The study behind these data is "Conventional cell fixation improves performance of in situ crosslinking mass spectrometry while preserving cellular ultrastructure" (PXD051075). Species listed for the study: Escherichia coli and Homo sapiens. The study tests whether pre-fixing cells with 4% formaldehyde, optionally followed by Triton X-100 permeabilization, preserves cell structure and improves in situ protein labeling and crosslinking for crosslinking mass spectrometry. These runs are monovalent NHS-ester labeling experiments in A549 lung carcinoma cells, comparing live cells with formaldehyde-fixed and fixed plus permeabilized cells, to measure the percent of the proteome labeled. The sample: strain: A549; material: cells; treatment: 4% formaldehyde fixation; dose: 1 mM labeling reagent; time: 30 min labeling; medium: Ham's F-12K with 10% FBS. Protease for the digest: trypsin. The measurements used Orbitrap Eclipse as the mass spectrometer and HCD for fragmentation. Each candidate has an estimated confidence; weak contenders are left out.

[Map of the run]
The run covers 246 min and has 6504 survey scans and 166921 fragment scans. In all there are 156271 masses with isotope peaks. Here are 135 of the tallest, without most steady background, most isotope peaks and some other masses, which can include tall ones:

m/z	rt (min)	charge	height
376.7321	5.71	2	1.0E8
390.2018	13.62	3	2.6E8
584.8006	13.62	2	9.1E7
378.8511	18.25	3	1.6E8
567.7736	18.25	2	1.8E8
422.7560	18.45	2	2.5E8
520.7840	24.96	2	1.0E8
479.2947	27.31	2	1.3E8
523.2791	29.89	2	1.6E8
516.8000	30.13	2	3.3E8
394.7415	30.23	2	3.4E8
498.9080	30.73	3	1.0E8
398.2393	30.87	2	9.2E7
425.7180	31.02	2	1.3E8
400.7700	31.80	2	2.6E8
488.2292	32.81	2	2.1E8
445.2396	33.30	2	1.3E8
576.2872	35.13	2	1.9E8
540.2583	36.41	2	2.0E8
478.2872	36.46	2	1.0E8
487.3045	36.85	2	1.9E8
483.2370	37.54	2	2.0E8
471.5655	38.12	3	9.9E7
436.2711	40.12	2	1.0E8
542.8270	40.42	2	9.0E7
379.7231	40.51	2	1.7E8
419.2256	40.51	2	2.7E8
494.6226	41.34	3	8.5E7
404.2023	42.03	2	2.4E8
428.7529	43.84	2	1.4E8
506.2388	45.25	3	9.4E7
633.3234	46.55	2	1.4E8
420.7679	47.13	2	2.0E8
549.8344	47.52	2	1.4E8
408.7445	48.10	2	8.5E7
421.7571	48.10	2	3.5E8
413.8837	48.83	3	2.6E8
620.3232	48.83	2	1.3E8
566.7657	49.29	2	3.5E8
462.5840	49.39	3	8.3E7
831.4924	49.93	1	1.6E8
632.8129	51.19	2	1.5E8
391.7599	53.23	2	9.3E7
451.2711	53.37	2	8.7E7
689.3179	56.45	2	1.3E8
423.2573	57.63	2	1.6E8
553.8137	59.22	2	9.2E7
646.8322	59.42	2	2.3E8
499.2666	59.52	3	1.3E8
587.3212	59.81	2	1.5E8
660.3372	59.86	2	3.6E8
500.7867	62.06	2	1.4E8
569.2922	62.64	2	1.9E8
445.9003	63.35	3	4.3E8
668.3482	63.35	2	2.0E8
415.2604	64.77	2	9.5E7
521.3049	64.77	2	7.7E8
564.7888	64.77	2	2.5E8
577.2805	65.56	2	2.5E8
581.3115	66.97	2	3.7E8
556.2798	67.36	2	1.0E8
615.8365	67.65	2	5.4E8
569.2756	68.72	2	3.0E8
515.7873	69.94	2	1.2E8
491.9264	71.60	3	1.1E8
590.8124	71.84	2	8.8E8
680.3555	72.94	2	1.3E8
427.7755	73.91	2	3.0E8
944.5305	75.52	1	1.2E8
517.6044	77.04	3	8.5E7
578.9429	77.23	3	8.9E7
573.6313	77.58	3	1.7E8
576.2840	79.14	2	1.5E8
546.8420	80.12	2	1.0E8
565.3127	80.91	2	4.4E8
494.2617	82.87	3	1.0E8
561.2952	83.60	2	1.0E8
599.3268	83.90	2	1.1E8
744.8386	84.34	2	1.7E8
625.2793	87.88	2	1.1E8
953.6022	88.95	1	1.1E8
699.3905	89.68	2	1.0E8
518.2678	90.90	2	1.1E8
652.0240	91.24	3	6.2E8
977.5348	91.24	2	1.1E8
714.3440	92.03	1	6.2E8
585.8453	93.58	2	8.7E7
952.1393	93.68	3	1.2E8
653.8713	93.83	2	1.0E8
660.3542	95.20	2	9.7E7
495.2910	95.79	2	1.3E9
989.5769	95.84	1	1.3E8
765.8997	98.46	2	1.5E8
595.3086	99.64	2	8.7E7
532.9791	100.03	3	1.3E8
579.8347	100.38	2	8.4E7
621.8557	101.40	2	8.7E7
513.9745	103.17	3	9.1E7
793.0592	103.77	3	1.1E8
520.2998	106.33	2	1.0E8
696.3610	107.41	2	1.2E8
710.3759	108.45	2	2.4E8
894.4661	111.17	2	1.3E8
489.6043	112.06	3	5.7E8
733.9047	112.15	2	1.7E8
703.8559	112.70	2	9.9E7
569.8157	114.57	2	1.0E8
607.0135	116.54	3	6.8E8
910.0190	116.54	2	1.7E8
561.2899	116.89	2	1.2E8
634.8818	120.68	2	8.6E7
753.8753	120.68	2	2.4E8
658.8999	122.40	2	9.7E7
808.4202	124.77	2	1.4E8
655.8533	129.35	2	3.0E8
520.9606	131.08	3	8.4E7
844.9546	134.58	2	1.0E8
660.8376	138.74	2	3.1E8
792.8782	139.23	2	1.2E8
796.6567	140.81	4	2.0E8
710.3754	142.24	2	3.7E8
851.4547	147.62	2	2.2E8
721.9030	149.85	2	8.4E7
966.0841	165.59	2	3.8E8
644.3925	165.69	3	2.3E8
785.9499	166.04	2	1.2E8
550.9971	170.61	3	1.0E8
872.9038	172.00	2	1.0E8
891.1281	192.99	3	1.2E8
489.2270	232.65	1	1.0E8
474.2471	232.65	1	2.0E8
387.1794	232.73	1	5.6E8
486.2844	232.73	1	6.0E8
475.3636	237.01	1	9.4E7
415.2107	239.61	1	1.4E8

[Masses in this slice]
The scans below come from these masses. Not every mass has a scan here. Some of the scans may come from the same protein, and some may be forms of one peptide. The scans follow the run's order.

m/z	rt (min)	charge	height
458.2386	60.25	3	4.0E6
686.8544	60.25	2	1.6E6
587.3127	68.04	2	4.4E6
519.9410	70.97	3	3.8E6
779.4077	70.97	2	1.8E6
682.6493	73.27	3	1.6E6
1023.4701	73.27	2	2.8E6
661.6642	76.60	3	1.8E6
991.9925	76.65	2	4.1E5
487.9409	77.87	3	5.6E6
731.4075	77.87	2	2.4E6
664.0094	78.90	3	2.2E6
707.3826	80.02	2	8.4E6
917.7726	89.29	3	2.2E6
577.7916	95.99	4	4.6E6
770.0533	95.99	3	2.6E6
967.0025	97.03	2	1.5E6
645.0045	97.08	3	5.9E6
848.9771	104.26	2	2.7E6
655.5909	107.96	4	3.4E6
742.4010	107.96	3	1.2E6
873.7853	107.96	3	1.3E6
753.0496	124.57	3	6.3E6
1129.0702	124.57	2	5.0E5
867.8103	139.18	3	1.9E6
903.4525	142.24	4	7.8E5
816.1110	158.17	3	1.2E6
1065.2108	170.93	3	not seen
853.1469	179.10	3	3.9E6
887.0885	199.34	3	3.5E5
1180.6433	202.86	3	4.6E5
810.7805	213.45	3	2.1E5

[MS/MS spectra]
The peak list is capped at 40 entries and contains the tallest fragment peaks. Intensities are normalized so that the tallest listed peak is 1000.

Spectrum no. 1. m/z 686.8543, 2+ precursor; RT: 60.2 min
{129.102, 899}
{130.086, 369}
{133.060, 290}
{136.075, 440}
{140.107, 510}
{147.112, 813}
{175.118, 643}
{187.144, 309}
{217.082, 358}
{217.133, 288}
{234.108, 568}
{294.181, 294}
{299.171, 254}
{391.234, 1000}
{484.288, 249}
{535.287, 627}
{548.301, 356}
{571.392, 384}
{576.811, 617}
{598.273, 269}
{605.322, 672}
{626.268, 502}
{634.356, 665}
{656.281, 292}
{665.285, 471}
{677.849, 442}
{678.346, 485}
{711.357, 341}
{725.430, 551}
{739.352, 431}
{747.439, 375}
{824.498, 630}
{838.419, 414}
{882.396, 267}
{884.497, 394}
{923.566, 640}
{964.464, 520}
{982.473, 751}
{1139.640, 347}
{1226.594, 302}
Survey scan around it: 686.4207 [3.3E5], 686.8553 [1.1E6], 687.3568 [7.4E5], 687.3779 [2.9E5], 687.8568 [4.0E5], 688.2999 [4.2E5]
Sequence: YGGPNHIVGSPFK
Confidence in the match: confident, 99%
Ions assigned: 129.10: y1-H2O; 130.09: y1-NH3; 136.08: imm. Y; 147.11: y1; 294.18: y2; 391.23: y3; 535.29: y5; 548.30: y10 2+; 576.81: y11 2+; 598.27: a6; 605.32: y12 2+; 626.27: b6; 634.36: y6; 677.85: prec-H2O 2+; 678.35: prec-NH3 2+; 711.36: a7; 739.35: b7; 747.44: y7; 838.42: b8; 884.50: y8; 964.46: b10-H2O; 982.47: b10; 1226.59: b12

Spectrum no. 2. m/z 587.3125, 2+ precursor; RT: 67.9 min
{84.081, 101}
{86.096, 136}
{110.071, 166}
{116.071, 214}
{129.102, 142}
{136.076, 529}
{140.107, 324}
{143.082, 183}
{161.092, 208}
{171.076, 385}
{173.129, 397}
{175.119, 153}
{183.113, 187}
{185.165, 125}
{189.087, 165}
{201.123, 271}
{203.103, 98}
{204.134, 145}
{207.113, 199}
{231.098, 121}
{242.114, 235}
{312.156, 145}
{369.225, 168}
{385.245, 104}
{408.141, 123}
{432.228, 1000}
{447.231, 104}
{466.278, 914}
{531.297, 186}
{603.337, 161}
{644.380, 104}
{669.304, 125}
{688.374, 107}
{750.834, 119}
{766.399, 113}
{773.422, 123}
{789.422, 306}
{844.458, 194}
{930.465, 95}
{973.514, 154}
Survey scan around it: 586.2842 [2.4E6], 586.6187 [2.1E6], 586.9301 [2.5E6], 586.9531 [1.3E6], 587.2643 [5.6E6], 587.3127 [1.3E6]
Sequence: VTEAEIVPMGK
Confidence in the match: confident, 99%
Ions assigned: 84.08: imm. K-NH3; 86.10: imm. L/I; 129.10: y1-H2O; 173.13: a2; 183.11: b2-H2O; 201.12: b2; 204.13: y2; 312.16: b3-H2O; 432.23: y4; 531.30: y5; 644.38: y6; 773.42: y7; 844.46: y8
Likely also present: STAYEDYYYHPPPR, charge 3, m/z 586.93; its peaks: 175.12: y1; 189.09: b2; 369.23: y3; 466.28: y4; 603.34: y5; 766.40: y6

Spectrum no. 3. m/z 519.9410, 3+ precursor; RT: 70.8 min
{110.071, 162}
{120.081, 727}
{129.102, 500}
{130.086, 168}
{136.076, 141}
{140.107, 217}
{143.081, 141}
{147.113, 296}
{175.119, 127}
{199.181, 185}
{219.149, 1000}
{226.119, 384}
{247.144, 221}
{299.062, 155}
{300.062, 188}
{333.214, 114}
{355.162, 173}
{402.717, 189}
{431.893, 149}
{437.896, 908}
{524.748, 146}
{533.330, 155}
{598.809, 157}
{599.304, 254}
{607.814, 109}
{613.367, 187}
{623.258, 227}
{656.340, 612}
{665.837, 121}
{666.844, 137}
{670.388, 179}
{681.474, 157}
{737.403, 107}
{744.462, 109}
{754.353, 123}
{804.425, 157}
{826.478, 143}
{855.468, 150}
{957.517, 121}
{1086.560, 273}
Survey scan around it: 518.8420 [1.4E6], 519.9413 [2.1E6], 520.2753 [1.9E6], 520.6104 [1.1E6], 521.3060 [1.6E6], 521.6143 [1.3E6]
Sequence: FVPQEMGVHTVSVK
Confidence in the match: confident, 99%
Ions assigned: 110.07: imm. H; 120.08: imm. F; 129.10: y1-H2O; 130.09: y1-NH3; 147.11: y1; 219.15: a2; 226.12: internal PQ; 247.14: b2; 333.21: y3; 355.16: internal PQE; 437.90: y12 3+; 533.33: y5; 598.81: y11-H2O 2+; 599.30: y11-NH3 2+; 607.81: y11 2+; 656.34: y12 2+; 670.39: y6; 826.48: y8; 957.52: y9; 1086.56: y10

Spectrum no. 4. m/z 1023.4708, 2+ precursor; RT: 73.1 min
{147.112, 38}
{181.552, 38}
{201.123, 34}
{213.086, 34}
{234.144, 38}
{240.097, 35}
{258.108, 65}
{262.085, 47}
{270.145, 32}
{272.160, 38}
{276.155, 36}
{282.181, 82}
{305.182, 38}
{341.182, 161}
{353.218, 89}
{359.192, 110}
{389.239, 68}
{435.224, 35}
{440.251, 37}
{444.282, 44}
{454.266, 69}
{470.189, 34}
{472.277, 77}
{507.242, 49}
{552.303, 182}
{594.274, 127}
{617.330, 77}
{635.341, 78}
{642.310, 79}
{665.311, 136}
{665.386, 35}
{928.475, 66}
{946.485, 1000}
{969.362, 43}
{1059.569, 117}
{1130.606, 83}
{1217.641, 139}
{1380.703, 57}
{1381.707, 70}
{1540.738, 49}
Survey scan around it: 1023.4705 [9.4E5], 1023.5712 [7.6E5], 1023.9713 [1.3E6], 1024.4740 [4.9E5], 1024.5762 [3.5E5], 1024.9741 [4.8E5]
Sequence: SSTETC[Carbamidomethyl]YSAIPK[Propionyl]ASSDASK
Confidence in the match: fairly confident, 90%
Ions assigned: 147.11: y1; 234.14: y2; 258.11: b3-H2O; 262.09: internal TC[Carbamidomethyl]; 272.16: internal SAI; 282.18: internal PK[Propionyl]; 305.18: y3; 353.22: internal PK[Propionyl]A; 435.22: internal YSAI; 440.25: internal PK[Propionyl]AS; 507.24: y5; 594.27: y6; 642.31: internal PK[Propionyl]ASSD; 665.31: y7; 928.48: y9-H2O; 946.49: y9; 969.36: b9-H2O; 1059.57: y10; 1130.61: y11; 1217.64: y12; 1380.70: y13; 1381.71: y13 13C; 1540.74: y14

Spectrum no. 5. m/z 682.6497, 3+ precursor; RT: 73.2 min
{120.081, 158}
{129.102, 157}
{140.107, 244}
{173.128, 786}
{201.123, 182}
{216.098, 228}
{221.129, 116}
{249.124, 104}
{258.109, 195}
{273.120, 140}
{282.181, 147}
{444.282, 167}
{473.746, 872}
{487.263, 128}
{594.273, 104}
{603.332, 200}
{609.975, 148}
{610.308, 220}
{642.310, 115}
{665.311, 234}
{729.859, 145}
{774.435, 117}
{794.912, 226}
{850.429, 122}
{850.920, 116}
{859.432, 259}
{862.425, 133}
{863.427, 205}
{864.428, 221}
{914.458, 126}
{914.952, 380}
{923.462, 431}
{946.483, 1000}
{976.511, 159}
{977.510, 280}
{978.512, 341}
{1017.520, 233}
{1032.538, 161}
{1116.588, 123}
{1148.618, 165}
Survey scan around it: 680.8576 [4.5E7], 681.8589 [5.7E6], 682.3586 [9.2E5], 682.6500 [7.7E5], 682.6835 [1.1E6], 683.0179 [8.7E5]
Sequence: SSTETC[Carbamidomethyl]YSAIPK[Propionyl]ASSDASK
Confidence in the match: tentative, 40%
Ions assigned: 129.10: y1-H2O; 258.11: b3-H2O; 282.18: internal AIP; 473.75: y9 2+; 594.27: y6; 642.31: internal PK[Propionyl]ASSD; 665.31: y7; 946.48: y9

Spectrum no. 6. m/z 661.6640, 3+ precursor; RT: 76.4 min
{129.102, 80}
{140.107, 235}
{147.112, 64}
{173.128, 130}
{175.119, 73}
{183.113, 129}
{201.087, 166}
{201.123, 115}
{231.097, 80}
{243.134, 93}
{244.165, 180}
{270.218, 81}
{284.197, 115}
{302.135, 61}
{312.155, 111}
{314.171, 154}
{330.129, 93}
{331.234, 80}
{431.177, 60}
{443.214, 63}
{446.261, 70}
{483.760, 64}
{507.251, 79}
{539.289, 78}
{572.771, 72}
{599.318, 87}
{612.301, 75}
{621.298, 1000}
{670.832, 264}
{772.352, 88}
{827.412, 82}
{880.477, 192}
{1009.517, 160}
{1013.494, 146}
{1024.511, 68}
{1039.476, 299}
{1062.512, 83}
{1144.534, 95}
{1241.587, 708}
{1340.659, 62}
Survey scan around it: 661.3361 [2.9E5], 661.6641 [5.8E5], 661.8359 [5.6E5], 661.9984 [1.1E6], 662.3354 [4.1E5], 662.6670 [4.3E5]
Against scan 2, this peptide measures about 809.36 Da heavier. Recurring here: scan 2's b2. Shifted by that mass: scan 2's y2 to 1013.49 (y8 here), y4 to 1241.59 (y10 here), y5 to 1340.66 (y11 here).
Sequence: VTEAEIVPMGK[Propionyl]NSHC[Carbamidomethyl]VR
Confidence in the match: fairly confident, 90%
Ions assigned: 173.13: a2; 175.12: y1; 183.11: b2-H2O; 201.09: internal EA; 201.12: b2; 231.10: internal TE; 243.13: internal EI; 302.14: internal TEA; 312.16: b3-H2O; 314.17: internal AEI; 330.13: internal EAE; 431.18: internal TEAE; 443.21: internal EAEI; 507.25: y8 2+; 572.77: y9 2+; 621.30: y10 2+; 670.83: y11 2+; 772.35: y6; 827.41: y14 2+; 1013.49: y8; 1144.53: y9; 1241.59: y10; 1340.66: y11

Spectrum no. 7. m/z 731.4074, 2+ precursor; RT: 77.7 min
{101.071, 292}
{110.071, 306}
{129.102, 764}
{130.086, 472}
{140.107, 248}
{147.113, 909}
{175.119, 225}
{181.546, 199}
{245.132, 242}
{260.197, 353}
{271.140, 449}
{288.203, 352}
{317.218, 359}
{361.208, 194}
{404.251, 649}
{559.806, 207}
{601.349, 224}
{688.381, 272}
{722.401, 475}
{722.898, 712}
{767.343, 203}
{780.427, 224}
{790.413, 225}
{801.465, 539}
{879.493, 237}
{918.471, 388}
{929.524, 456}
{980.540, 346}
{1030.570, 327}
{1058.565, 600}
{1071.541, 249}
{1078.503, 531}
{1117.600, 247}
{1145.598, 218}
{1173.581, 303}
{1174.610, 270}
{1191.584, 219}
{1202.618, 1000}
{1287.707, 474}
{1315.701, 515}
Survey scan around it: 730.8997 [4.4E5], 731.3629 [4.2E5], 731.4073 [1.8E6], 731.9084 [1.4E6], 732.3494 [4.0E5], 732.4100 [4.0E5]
Sequence: RLTVMSLQESGLK
Confidence in the match: confident, 99%
Ions assigned: 101.07: imm. Q; 129.10: y1-H2O; 130.09: y1-NH3; 147.11: y1; 260.20: y2; 317.22: y3; 404.25: y4; 601.35: b5; 688.38: b6; 722.40: prec-H2O 2+; 722.90: prec-NH3 2+; 801.47: b7; 929.52: b8; 1030.57: a9; 1058.57: b9; 1117.60: a10; 1145.60: b10; 1174.61: y11-H2O; 1202.62: b11; 1287.71: y12-H2O; 1315.70: b12

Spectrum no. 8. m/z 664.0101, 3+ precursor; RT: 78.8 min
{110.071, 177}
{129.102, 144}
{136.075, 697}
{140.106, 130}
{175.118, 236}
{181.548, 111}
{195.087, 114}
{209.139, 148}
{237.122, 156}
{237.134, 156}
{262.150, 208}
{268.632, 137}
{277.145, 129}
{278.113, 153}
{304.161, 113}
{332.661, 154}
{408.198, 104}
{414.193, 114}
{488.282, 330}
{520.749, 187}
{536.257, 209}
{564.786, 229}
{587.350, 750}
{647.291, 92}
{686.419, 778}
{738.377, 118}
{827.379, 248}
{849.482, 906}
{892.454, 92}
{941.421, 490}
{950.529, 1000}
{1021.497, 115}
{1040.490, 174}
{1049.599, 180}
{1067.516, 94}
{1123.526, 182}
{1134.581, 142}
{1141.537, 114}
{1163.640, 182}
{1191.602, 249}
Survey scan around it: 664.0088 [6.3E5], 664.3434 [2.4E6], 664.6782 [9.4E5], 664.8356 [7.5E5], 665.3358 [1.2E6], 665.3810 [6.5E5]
Sequence: HVGNQQYNVTYVVK[Propionyl]ER
Confidence in the match: fairly confident, 90%
Ions assigned: 110.07: imm. H; 136.08: imm. Y; 175.12: y1; 209.14: a2; 237.13: b2; 268.63: b5 2+; 278.11: internal YN; 304.16: y2; 332.66: b6 2+; 408.20: b4; 414.19: b7 2+; 488.28: y3; 520.75: b9 2+; 536.26: b5; 587.35: y4; 647.29: b6-NH3; 686.42: y5; 827.38: b7; 849.48: y6; 941.42: b8; 950.53: y7; 1040.49: b9; 1049.60: y8; 1123.53: b10-H2O; 1141.54: b10; 1163.64: y9

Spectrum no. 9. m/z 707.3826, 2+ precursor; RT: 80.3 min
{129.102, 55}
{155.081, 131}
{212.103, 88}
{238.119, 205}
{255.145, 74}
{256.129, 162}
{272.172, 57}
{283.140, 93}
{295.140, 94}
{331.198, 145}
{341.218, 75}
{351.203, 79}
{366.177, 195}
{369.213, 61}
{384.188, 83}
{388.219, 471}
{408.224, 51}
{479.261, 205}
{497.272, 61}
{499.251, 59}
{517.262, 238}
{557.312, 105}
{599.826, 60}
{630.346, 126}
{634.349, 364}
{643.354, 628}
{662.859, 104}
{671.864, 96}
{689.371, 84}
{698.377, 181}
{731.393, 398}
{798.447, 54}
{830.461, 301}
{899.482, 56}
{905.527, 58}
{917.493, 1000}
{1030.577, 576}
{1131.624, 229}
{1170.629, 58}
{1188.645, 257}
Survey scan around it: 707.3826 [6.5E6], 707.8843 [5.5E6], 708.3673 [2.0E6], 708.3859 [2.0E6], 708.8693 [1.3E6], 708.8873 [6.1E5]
Sequence: AGPGTLSVTIEGPSK
Confidence in the match: confident, 99%
Ions assigned: 129.10: y1-H2O; 155.08: internal GP; 212.10: internal GPG; 238.12: internal PGT-H2O; 255.15: a4; 256.13: internal PGT; 283.14: b4; 331.20: y3; 366.18: b5-H2O; 369.21: internal PGTL; 384.19: b5; 388.22: y4; 479.26: b6-H2O; 497.27: b6; 499.25: y5-H2O; 517.26: y5; 557.31: y11-H2O 2+; 630.35: y6; 634.35: y13-H2O 2+; 643.35: y13 2+; 662.86: y14-H2O 2+; 671.86: y14 2+; 698.38: prec-H2O 2+; 731.39: y7; 830.46: y8; 899.48: y9-H2O; 917.49: y9; 1030.58: y10; 1131.62: y11; 1170.63: y12-H2O; 1188.65: y12

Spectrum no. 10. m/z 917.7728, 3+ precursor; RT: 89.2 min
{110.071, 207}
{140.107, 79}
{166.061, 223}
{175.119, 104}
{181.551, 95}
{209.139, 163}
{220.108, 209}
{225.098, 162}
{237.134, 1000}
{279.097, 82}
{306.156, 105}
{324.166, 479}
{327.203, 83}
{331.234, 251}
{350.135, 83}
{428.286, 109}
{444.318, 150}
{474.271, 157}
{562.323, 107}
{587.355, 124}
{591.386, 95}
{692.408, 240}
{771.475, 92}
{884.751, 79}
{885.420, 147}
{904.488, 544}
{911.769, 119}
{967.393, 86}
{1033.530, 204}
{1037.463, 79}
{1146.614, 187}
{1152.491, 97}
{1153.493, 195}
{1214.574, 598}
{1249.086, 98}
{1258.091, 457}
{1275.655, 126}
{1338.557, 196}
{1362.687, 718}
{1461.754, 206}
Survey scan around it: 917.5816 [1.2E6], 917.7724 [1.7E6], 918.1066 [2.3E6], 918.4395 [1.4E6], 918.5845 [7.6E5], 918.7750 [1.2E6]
Sequence: VHSPSGAVEEC[Carbamidomethyl]HVSELEPDK[Propionyl]YAVR
Confidence in the match: tentative, 40%
Ions assigned: 110.07: imm. H; 175.12: y1; 209.14: a2; 225.10: internal HS; 237.13: b2; 306.16: b3-H2O; 324.17: b3; 692.41: y5; 884.75: y23 3+; 904.49: y7; 911.77: prec-H2O 3+; 1033.53: y8; 1146.61: y9; 1153.49: b11; 1214.57: y21 2+; 1249.09: y22-H2O 2+; 1258.09: y22 2+; 1275.66: y10; 1362.69: y11; 1461.75: y12

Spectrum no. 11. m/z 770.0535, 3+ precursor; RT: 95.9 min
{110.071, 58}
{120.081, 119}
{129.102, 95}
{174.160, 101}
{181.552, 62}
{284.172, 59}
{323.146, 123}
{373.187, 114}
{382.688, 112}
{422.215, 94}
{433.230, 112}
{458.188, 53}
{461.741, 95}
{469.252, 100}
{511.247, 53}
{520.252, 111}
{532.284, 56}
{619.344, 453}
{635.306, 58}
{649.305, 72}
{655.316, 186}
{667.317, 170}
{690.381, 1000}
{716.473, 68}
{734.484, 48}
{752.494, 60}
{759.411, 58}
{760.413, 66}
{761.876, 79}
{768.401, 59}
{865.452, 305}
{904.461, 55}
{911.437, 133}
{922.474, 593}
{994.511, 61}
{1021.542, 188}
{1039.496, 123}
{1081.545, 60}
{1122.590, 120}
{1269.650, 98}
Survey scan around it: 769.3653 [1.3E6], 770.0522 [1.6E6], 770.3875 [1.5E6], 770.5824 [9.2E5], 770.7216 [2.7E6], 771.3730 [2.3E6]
Sequence: GQHVTGSPFQFTVGPLGEGGAHK
Confidence in the match: confident, 99%
Ions assigned: 110.07: imm. H; 120.08: imm. F; 129.10: y1-H2O; 284.17: y2; 323.15: b3; 373.19: internal PFQ; 382.69: b8 2+; 422.22: b4; 433.23: y9 2+; 461.74: y10 2+; 469.25: y5; 511.25: b10-H2O 2+; 520.25: b10 2+; 635.31: b12-H2O 2+; 649.31: b7-H2O; 655.32: y7; 667.32: b7; 761.88: b15-H2O 2+; 768.40: y8; 865.45: y9; 904.46: y10-H2O; 911.44: b9; 922.47: y10; 1021.54: y11; 1039.50: b10; 1122.59: y12; 1269.65: y13

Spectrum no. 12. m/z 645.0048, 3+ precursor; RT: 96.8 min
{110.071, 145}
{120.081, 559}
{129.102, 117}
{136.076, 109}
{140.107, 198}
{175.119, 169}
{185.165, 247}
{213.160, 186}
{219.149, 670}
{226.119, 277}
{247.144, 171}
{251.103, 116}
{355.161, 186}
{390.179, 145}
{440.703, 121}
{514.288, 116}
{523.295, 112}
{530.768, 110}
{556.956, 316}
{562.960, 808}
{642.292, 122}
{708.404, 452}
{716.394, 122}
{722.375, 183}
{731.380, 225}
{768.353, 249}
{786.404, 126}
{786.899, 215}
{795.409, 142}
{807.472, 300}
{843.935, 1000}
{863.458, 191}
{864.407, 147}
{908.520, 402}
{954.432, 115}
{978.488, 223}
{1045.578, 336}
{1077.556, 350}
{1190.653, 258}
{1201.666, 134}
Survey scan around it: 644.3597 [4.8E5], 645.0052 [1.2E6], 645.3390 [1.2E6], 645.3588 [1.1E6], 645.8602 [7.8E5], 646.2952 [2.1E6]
Compared with scan 3, the neutral mass is about 375.19 Da heavier. Shared peaks include scan 3's b2. Shifted by that mass, divided by the ion's charge: that scan's y3 to 708.40 (y5 here), y5 to 908.52 (y7 here), y6 to 1045.58 (y8 here), y8 to 1201.67 (y10 here), y11 2+ to 795.41 (y13 2+ here).
Sequence: FVPQEMGVHTVSVK[Propionyl]YR
Confidence in the match: leaning, 80%
Ions assigned: 110.07: imm. H; 120.08: imm. F; 136.08: imm. Y; 175.12: y1; 219.15: a2; 226.12: internal PQ; 247.14: b2; 355.16: internal PQE; 514.29: y8-H2O 2+; 523.30: y8 2+; 562.96: y14 3+; 642.29: internal PQEMGV; 708.40: y5; 722.38: y12-H2O 2+; 731.38: y12 2+; 786.40: y13-H2O 2+; 786.90: y13-NH3 2+; 795.41: y13 2+; 807.47: y6; 843.94: y14 2+; 908.52: y7; 1045.58: y8; 1201.67: y10

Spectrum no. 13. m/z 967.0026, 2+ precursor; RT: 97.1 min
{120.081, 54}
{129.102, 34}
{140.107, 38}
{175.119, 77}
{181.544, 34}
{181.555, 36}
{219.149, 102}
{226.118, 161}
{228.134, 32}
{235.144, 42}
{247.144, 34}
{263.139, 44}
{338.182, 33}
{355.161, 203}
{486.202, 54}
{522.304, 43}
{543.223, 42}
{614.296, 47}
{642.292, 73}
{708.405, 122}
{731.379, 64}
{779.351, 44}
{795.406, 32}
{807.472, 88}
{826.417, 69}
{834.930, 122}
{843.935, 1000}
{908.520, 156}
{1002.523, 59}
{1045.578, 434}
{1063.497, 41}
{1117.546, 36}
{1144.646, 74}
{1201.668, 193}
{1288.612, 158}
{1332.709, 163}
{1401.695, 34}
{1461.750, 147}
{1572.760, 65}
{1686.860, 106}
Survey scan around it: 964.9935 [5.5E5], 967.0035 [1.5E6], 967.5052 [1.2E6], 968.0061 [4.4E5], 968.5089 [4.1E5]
Against scan 3, this peptide measures about 375.19 Da heavier. Shared peaks include that scan's b2. Moved by the same mass: that scan's y1 to 522.30 (y3 here), y3 to 708.41 (y5 here), y5 to 908.52 (y7 here), y6 to 1045.58 (y8 here), y8 to 1201.67 (y10 here).
Sequence: FVPQEMGVHTVSVK[Propionyl]YR
Confidence in the match: fairly confident, 90%
Ions assigned: 120.08: imm. F; 175.12: y1; 219.15: a2; 226.12: internal PQ; 247.14: b2; 338.18: y2; 355.16: internal PQE; 486.20: internal PQEM; 522.30: y3; 543.22: internal PQEMG; 642.29: internal PQEMGV; 708.41: y5; 731.38: y12 2+; 795.41: y13 2+; 807.47: y6; 834.93: y14-H2O 2+; 843.94: y14 2+; 908.52: y7; 1045.58: y8; 1144.65: y9; 1201.67: y10; 1332.71: y11; 1461.75: y12; 1686.86: y14

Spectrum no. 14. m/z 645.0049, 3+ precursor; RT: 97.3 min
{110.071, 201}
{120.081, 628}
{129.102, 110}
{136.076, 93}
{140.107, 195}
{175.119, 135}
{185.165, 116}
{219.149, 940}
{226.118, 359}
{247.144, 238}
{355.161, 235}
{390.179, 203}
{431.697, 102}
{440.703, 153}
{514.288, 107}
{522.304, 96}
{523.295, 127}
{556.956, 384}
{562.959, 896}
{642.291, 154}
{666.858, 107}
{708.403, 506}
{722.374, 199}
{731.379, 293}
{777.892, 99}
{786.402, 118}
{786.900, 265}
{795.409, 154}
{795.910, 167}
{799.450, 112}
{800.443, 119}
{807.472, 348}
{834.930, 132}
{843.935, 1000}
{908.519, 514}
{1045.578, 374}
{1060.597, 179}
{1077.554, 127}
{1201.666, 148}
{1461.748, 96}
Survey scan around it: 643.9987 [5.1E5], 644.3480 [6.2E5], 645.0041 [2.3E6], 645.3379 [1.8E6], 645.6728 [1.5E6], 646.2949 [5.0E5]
Same neutral mass as scan 13, in a different charge state and at about the same time. Recurring here: that scan's y6, y7, y8, y10, y12, y12 2+, y13 2+ and y14 2+.
Sequence: FVPQEMGVHTVSVK[Propionyl]YR
Confidence in the match: fairly confident, 85%
Ions assigned: 110.07: imm. H; 120.08: imm. F; 136.08: imm. Y; 175.12: y1; 219.15: a2; 226.12: internal PQ; 247.14: b2; 355.16: internal PQE; 514.29: y8-H2O 2+; 522.30: y3; 523.30: y8 2+; 562.96: y14 3+; 642.29: internal PQEMGV; 666.86: y11 2+; 708.40: y5; 722.37: y12-H2O 2+; 731.38: y12 2+; 786.40: y13-H2O 2+; 786.90: y13-NH3 2+; 795.41: y13 2+; 795.91: y13 2+ 13C; 807.47: y6; 834.93: y14-H2O 2+; 843.94: y14 2+; 908.52: y7; 1045.58: y8; 1201.67: y10; 1461.75: y12

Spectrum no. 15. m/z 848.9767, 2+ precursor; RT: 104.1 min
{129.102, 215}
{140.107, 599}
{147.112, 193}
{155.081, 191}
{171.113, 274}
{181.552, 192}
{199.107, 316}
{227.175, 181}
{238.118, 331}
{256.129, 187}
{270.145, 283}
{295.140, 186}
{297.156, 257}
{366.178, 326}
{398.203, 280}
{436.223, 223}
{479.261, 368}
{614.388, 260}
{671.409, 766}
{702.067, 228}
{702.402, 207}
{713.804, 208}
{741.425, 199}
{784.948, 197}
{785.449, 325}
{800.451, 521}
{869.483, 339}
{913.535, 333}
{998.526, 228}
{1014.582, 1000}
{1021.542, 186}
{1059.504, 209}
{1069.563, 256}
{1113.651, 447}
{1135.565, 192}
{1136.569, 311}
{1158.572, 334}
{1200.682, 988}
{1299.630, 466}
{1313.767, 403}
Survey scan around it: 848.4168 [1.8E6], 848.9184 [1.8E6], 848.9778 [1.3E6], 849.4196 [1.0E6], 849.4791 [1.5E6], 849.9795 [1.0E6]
Against scan 9, this peptide measures about 283.19 Da heavier. Shifted by that mass: that scan's y3 to 614.39 (y5 here), y4 to 671.41 (y6 here), y5 to 800.45 (y7 here), y6 to 913.54 (y8 here), y7 to 1014.58 (y9 here).
Sequence: AGPGTLSVTIEGPSK[Propionyl]VK
Confidence in the match: fairly confident, 85%
Ions assigned: 129.10: y1-H2O; 147.11: y1; 155.08: internal GP; 238.12: internal PGT-H2O; 256.13: internal PGT; 366.18: b5-H2O; 479.26: b6-H2O; 614.39: y5; 671.41: y6; 784.95: y15 2+; 785.45: y15 2+ 13C; 800.45: y7; 913.54: y8; 1014.58: y9; 1113.65: y10; 1200.68: y11; 1313.77: y12

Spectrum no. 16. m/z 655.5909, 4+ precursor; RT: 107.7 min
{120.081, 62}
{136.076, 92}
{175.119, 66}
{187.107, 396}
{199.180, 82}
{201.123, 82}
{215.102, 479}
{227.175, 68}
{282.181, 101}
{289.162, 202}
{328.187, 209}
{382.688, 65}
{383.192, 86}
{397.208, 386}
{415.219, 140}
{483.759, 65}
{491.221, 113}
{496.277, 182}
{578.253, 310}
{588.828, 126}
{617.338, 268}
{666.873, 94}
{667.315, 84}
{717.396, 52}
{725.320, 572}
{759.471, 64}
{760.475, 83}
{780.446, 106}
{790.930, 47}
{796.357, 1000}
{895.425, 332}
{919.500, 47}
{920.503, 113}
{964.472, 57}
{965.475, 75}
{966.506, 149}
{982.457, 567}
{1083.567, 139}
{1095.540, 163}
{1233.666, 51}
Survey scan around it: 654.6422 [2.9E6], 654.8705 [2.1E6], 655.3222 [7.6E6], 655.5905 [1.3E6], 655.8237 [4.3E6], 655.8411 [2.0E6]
Sequence: GQHVTGSPFQFTVGPLGEGGAHK[Propionyl]VR
Confidence in the match: doubtful, 35%
Ions assigned: 120.08: imm. F; 175.12: y1; 382.69: b8 2+; 483.76: y9 2+; 588.83: y11 2+; 617.34: y12 2+; 666.87: y13 2+; 667.32: b7; 717.40: y14 2+; 780.45: y7; 790.93: y15 2+; 966.51: y9; 1233.67: y12

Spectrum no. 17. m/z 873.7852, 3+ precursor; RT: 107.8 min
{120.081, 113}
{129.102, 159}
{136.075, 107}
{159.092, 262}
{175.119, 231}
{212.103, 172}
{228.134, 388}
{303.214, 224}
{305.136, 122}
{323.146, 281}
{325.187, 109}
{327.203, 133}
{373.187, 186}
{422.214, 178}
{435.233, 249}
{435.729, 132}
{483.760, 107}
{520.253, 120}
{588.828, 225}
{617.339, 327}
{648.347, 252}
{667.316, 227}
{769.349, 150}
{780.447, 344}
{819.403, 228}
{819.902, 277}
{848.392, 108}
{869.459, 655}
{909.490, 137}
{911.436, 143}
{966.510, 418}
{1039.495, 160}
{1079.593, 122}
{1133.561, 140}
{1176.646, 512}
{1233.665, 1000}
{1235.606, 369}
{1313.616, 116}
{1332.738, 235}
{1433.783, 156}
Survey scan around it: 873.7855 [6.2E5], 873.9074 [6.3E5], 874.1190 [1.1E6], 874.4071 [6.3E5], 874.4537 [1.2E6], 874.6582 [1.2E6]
Against scan 11, the neutral mass is about 311.20 Da heavier. The peaks in common include that scan's b3, b4, b7, b9, b10 and b10 2+. Moved by the same mass, divided by the ion's charge: scan 11's y5 to 780.45 (y7 here), y7 to 966.51 (y9 here), y8 to 1079.59 (y10 here), y9 to 1176.65 (y11 here), y9 2+ to 588.83 (y11 2+ here).
Sequence: GQHVTGSPFQFTVGPLGEGGAHK[Propionyl]VR
Confidence in the match: fairly confident, 90%
Ions assigned: 120.08: imm. F; 175.12: y1; 305.14: b3-H2O; 323.15: b3; 325.19: internal GPLG; 373.19: internal PFQ; 422.21: b4; 483.76: y9 2+; 520.25: b10 2+; 588.83: y11 2+; 617.34: y12 2+; 667.32: b7; 780.45: y7; 909.49: y8; 911.44: b9; 966.51: y9; 1039.50: b10; 1079.59: y10; 1176.65: y11; 1233.67: y12; 1332.74: y13; 1433.78: y14

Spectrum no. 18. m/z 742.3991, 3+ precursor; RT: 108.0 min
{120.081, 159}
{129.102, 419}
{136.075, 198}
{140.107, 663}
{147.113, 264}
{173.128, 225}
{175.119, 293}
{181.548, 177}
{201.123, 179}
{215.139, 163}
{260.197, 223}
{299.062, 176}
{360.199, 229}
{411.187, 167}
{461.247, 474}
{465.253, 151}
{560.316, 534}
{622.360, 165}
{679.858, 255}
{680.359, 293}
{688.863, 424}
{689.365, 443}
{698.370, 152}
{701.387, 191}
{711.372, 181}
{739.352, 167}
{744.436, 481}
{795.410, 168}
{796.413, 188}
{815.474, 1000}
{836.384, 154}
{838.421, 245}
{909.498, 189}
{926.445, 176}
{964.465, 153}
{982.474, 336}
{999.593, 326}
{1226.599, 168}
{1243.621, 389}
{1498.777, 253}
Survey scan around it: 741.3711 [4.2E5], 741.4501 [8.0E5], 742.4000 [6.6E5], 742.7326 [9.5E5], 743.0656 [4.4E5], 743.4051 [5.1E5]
Compared with scan 1, this peptide measures about 852.48 Da heavier. Recurring here: scan 1's b7, b8, b10 and b12. Shifted by that mass: scan 1's y1 to 999.59 (y8 here).
Sequence: YGGPNHIVGSPFK[Propionyl]AK[Propionyl]VTGQR
Confidence in the match: fairly confident, 90%
Ions assigned: 120.08: imm. F; 136.08: imm. Y; 173.13: internal VT-CO; 175.12: y1; 201.12: internal VT; 360.20: y3; 461.25: y4; 560.32: y5; 622.36: y10 2+; 739.35: b7; 744.44: y6; 815.47: y7; 838.42: b8; 964.47: b10-H2O; 982.47: b10; 999.59: y8; 1226.60: b12

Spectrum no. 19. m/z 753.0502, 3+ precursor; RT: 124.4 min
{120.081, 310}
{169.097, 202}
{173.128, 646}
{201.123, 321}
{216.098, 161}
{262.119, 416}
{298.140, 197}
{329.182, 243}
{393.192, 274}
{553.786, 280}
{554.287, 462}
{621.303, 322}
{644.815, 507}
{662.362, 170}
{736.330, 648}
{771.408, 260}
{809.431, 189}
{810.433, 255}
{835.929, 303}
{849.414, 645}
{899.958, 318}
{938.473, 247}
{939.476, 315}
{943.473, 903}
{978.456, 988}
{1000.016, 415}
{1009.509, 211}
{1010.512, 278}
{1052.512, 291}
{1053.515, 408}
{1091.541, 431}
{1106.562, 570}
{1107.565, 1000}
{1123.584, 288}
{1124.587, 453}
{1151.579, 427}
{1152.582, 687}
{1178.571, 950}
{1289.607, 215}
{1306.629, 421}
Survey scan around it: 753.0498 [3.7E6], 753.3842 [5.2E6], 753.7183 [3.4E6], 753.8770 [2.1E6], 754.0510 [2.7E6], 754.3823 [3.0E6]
Sequence: AGGPGLERGEAGVPAEFSIWTR
Confidence in the match: fairly confident, 90%
Ions assigned: 120.08: imm. F; 298.14: internal PAE; 553.79: y9 2+; 662.36: y5; 809.43: y6; 938.47: y7; 978.46: b11-NH3; 1009.51: y8; 1052.51: b12; 1106.56: y9; 1123.58: a13; 1151.58: b13
Likely also present: TVQSLEIDLDSMR, charge 2, m/z 753.88; its peaks: 201.12: b2; 329.18: b3; 393.19: y3; 621.30: y5; 736.33: y6; 849.41: y7; 1091.54: y9; 1178.57: y10; 1306.63: y11

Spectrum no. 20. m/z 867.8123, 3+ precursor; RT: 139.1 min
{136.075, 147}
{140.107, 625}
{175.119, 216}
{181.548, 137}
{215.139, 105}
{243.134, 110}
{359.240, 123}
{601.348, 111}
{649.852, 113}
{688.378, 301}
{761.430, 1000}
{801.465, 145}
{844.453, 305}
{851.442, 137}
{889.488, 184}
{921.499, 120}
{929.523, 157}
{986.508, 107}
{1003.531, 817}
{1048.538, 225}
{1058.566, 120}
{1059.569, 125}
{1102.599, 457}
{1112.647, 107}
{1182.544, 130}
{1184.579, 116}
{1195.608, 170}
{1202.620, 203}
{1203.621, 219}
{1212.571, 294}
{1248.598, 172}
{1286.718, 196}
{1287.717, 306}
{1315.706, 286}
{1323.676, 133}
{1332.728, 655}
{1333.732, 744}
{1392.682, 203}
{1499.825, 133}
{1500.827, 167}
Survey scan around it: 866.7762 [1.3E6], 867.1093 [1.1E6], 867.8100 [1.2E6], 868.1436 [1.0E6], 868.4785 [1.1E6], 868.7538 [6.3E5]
Against scan 7, this peptide measures about 1139.61 Da heavier. Recurring here: scan 7's b5, b6, b7, b8, b9, b11 and b12. Moved by the same mass: scan 7's y1 to 1286.72 (y11 here).
Sequence: RLTVMSLQESGLK[Propionyl]VNQPASFAIR
Confidence in the match: fairly confident, 90%
Ions assigned: 175.12: y1; 215.14: internal LT; 359.24: y3; 601.35: b5; 688.38: b6; 761.43: y7; 801.47: b7; 889.49: y8; 929.52: b8; 986.51: y9-NH3; 1003.53: y9; 1058.57: b9; 1059.57: b9 13C; 1102.60: y10; 1202.62: b11; 1203.62: b11 13C; 1286.72: y11; 1287.72: y11 13C; 1315.71: b12; 1499.83: b13; 1500.83: b13 13C

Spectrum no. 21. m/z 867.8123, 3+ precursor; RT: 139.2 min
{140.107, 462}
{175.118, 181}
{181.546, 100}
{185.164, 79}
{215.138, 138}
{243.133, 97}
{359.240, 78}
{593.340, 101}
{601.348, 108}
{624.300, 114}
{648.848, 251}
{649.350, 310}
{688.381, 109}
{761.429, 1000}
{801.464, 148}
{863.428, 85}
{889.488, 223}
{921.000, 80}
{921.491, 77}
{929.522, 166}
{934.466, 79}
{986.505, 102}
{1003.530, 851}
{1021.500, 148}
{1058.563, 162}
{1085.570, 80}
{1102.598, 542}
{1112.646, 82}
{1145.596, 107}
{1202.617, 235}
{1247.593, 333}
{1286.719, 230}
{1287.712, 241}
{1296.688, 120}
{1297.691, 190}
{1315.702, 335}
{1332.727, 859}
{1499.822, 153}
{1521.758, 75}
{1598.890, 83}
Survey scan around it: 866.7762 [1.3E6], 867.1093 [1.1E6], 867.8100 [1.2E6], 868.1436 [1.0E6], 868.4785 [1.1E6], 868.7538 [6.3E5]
The same precursor as scan 20 and at about the same time. Shared peaks include that scan's b13, y1, y3, y7, y8, y9, y10 and y11.
Sequence: RLTVMSLQESGLK[Propionyl]VNQPASFAIR
Confidence in the match: fairly confident, 90%
Ions assigned: 175.12: y1; 215.14: internal LT; 359.24: y3; 593.34: y5; 601.35: b5; 649.35: b12-H2O 2+; 688.38: b6; 761.43: y7; 801.46: b7; 889.49: y8; 921.00: b16 2+; 929.52: b8; 986.51: y9-NH3; 1003.53: y9; 1058.56: b9; 1085.57: y10-NH3; 1102.60: y10; 1145.60: b10; 1202.62: b11; 1286.72: y11; 1287.71: a12; 1297.69: b12-H2O; 1315.70: b12; 1499.82: b13; 1598.89: b14

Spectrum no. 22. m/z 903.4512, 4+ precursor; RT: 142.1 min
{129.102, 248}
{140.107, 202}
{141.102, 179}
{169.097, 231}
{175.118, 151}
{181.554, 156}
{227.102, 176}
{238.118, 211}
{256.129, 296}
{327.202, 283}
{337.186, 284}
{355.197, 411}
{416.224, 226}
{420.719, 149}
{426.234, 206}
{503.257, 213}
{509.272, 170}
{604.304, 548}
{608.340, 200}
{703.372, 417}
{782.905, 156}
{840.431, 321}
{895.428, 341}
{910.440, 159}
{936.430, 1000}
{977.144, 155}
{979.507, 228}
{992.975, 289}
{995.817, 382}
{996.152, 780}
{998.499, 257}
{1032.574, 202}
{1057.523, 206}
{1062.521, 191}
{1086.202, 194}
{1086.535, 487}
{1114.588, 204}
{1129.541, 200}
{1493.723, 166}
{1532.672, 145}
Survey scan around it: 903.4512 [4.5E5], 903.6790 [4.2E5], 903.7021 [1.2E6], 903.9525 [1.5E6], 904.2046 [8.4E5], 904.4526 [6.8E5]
Sequence: APSVATVGSIC[Carbamidomethyl]DLNLKIPEINSSDMSAHVTSPSGR
Confidence in the match: fairly confident, 90%
Ions assigned: 141.10: a2; 169.10: b2; 175.12: y1; 227.10: internal PE; 238.12: b3-H2O; 256.13: b3; 327.20: a4; 337.19: b4-H2O; 355.20: b4; 416.22: y4; 420.72: y8 2+; 426.23: b5; 503.26: y5; 509.27: b6-H2O; 604.30: y6; 608.34: b7-H2O; 703.37: y7; 840.43: y8; 936.43: y18 2+; 992.98: y19 2+; 995.82: y28 3+; 996.15: y28 3+ 13C; 998.50: y10; 1062.52: y30 3+; 1086.20: y31 3+; 1086.54: y31 3+ 13C; 1129.54: y11; 1532.67: y15

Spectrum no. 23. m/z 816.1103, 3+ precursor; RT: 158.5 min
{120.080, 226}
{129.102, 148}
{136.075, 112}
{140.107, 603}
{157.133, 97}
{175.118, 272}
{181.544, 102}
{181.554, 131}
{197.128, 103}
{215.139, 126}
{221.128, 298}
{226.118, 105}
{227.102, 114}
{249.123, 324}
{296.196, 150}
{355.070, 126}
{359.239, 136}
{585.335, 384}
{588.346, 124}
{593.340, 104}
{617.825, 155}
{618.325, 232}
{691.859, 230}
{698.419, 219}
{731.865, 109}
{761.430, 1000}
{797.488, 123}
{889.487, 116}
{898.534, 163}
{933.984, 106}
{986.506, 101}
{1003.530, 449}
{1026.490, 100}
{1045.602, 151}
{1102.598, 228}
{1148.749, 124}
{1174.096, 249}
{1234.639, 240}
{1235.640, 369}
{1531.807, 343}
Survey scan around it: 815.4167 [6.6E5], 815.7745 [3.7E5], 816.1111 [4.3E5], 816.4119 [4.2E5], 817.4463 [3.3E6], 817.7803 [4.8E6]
Sequence: LTVMSLQESGLK[Propionyl]VNQPASFAIR picked at isotope +1
Confidence in the match: tentative, 40%
Ions assigned: 120.08: imm. F; 175.12: y1; 197.13: b2-H2O; 215.14: b2; 296.20: b3-H2O; 359.24: y3; 593.34: y5; 761.43: y7; 889.49: y8; 986.51: y9-NH3; 1003.53: y9; 1102.60: y10

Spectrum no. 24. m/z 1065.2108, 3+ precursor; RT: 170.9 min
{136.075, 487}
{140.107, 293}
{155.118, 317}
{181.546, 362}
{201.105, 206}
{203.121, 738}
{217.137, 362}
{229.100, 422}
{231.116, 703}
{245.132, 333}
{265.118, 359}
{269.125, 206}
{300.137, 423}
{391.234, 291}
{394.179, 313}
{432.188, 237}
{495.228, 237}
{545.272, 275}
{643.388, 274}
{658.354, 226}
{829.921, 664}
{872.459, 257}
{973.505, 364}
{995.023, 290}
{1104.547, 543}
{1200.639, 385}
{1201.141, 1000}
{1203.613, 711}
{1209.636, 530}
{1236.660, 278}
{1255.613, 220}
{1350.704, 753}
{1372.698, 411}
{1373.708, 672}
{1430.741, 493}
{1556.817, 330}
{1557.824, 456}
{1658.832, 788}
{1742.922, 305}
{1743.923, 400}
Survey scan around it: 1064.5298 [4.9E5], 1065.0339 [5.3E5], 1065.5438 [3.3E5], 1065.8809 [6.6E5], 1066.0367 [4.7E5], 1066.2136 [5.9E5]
Sequence: VMYTPMAPGNYLISVK[Propionyl]YGGPNHIVGSPFK
Confidence in the match: tentative, 40%
Ions assigned: 136.08: imm. Y; 203.12: a2; 231.12: b2; 269.13: internal PGN; 300.14: internal PMA; 391.23: y3; 394.18: b3; 432.19: internal PGNY; 495.23: b4; 545.27: internal PGNYL; 658.35: internal PGNYLI; 1200.64: y22 2+; 1201.14: y22 2+ 13C; 1209.64: y12; 1372.70: y13; 1373.71: y13 13C; 1556.82: y14; 1557.82: y14 13C; 1742.92: y16; 1743.92: y16 13C

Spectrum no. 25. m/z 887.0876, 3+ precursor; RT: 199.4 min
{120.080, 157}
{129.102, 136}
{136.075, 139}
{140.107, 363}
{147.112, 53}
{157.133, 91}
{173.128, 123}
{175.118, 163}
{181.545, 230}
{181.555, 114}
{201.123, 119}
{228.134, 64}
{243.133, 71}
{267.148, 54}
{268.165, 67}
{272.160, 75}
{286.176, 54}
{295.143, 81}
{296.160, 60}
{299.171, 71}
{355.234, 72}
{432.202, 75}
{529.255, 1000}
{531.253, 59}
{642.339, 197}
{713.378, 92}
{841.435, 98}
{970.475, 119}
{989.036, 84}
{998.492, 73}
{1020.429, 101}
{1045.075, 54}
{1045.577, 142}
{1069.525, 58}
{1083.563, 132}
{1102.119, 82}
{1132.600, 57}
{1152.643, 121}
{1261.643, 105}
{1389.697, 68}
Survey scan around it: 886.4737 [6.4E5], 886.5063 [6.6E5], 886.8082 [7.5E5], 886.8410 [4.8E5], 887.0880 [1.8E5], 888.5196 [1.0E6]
Sequence: FFLC[Carbamidomethyl]SMYAPVC[Carbamidomethyl]TVLEQAIPPC[Carbamidomethyl]R
Confidence in the match: leaning, 80%
Other possibilities: FFLC[Carbamidomethyl]SMYAPVC[Carbamidomethyl]TVLEQALPPC[Carbamidomethyl]R - doubtful, 10%
These differ only by I and L, which have the same mass.
Ions assigned (best match): 120.08: imm. F; 136.08: imm. Y; 173.13: internal TV-CO; 175.12: y1; 201.12: internal TV; 243.13: internal LE; 267.15: a2; 268.17: internal APV; 295.14: b2; 432.20: y3; 529.26: y4; 642.34: y5; 713.38: y6; 841.44: y7; 970.48: y8; 1020.43: b8; 1083.56: y9

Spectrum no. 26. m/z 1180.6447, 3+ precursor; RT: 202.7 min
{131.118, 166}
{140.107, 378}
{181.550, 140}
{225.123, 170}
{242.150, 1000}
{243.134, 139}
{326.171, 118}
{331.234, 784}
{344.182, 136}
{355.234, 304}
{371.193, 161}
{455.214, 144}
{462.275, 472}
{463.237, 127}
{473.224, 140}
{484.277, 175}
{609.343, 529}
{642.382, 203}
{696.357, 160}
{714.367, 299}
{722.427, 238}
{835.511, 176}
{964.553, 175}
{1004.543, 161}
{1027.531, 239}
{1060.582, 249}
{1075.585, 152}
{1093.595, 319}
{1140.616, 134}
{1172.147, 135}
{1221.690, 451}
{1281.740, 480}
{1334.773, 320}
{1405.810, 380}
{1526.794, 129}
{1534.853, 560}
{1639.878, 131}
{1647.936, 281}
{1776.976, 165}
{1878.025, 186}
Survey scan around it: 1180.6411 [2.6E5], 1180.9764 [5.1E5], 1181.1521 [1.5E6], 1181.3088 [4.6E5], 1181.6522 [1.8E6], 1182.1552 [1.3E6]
Sequence: unassigned

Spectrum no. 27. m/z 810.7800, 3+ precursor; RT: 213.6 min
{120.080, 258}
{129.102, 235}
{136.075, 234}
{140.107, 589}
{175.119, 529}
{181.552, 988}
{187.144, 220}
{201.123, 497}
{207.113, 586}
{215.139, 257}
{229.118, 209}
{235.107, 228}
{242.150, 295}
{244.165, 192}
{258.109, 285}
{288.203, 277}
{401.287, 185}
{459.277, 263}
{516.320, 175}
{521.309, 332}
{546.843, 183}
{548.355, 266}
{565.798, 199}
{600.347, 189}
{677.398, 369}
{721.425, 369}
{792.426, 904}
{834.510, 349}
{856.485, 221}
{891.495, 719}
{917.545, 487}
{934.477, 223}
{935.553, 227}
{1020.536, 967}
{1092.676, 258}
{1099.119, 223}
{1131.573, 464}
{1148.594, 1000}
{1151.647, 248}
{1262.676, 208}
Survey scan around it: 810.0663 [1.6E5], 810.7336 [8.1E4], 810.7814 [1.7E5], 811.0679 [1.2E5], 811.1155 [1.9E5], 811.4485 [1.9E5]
Sequence: SFPPAAK[Propionyl]SLLTIQEVDEFLLR
Confidence in the match: fairly confident, 90%
Ions assigned: 120.08: imm. F; 175.12: y1; 187.14: internal LT-CO; 201.12: internal SL; 207.11: a2; 215.14: internal LT; 229.12: internal EV; 235.11: b2; 242.15: internal IQ; 258.11: internal QE; 288.20: y2; 401.29: y3; 521.31: internal PPAAK[Propionyl]; 548.36: y4; 565.80: y9-H2O 2+; 677.40: y5; 792.43: y6; 891.50: y7; 1020.54: y8; 1131.57: y9-NH3; 1148.59: y9; 1151.65: b11-H2O

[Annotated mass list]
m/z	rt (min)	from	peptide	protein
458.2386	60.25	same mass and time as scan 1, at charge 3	YGGPNHIVGSPFK	FLNB
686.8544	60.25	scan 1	YGGPNHIVGSPFK	FLNB
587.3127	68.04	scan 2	VTEAEIVPMGK	FLNB
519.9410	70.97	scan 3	FVPQEMGVHTVSVK	FLNB
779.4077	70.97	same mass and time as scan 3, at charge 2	FVPQEMGVHTVSVK	FLNB
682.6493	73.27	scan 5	SSTETC[Carbamidomethyl]YSAIPK[Propionyl]ASSDASK (only a guess)	FLNB, if the peptide is right
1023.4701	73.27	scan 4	SSTETC[Carbamidomethyl]YSAIPK[Propionyl]ASSDASK	FLNB
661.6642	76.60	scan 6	VTEAEIVPMGK[Propionyl]NSHC[Carbamidomethyl]VR	FLNB
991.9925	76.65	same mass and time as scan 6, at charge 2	VTEAEIVPMGK[Propionyl]NSHC[Carbamidomethyl]VR	FLNB
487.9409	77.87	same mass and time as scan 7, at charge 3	RLTVMSLQESGLK	FLNB
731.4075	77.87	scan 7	RLTVMSLQESGLK	FLNB
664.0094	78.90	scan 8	HVGNQQYNVTYVVK[Propionyl]ER	FLNB
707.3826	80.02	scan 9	AGPGTLSVTIEGPSK	FLNB
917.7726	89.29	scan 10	VHSPSGAVEEC[Carbamidomethyl]HVSELEPDK[Propionyl]YAVR (only a guess)	FLNB, if the peptide is right
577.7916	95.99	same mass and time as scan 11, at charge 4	GQHVTGSPFQFTVGPLGEGGAHK	FLNB
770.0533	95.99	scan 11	GQHVTGSPFQFTVGPLGEGGAHK	FLNB
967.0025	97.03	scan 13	FVPQEMGVHTVSVK[Propionyl]YR	FLNB
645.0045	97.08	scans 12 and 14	FVPQEMGVHTVSVK[Propionyl]YR	FLNB
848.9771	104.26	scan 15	AGPGTLSVTIEGPSK[Propionyl]VK	FLNB
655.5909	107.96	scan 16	GQHVTGSPFQFTVGPLGEGGAHK[Propionyl]VR (only a guess)	FLNB, if the peptide is right
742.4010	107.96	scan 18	YGGPNHIVGSPFK[Propionyl]AK[Propionyl]VTGQR	FLNB
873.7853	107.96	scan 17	GQHVTGSPFQFTVGPLGEGGAHK[Propionyl]VR	FLNB
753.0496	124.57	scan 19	AGGPGLERGEAGVPAEFSIWTR	FLNB
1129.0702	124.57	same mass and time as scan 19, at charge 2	AGGPGLERGEAGVPAEFSIWTR	FLNB
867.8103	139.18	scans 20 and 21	RLTVMSLQESGLK[Propionyl]VNQPASFAIR	FLNB
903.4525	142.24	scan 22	APSVATVGSIC[Carbamidomethyl]DLNLKIPEINSSDMSAHVTSPSGR	FLNB
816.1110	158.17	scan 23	LTVMSLQESGLK[Propionyl]VNQPASFAIR picked at isotope +1 (only a guess)	FLNB, if the peptide is right
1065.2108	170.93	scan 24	VMYTPMAPGNYLISVK[Propionyl]YGGPNHIVGSPFK (only a guess)	FLNB, if the peptide is right
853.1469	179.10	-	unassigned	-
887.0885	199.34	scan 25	FFLC[Carbamidomethyl]SMYAPVC[Carbamidomethyl]TVLEQAIPPC[Carbamidomethyl]R (I or L uncertain)	FZD2 (or a close relative)
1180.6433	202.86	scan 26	unassigned	-
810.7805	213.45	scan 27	SFPPAAK[Propionyl]SLLTIQEVDEFLLR	LIG3

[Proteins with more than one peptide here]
- Scans 1, 2, 3, 4, 6, 7, 8, 9, 11, 13, 14, 15, 17, 18, 19, 20, 21 and 22: 16 peptides of Filamin-B (FLNB, O75369). These scans cover residues 2105-2219, 2289-2311, 2412-2428, 2456-2475, 2496-2514 and 2563-2578 of its 2602 residues. Scans 5, 10, 12, 16, 23 and 24 may belong here too.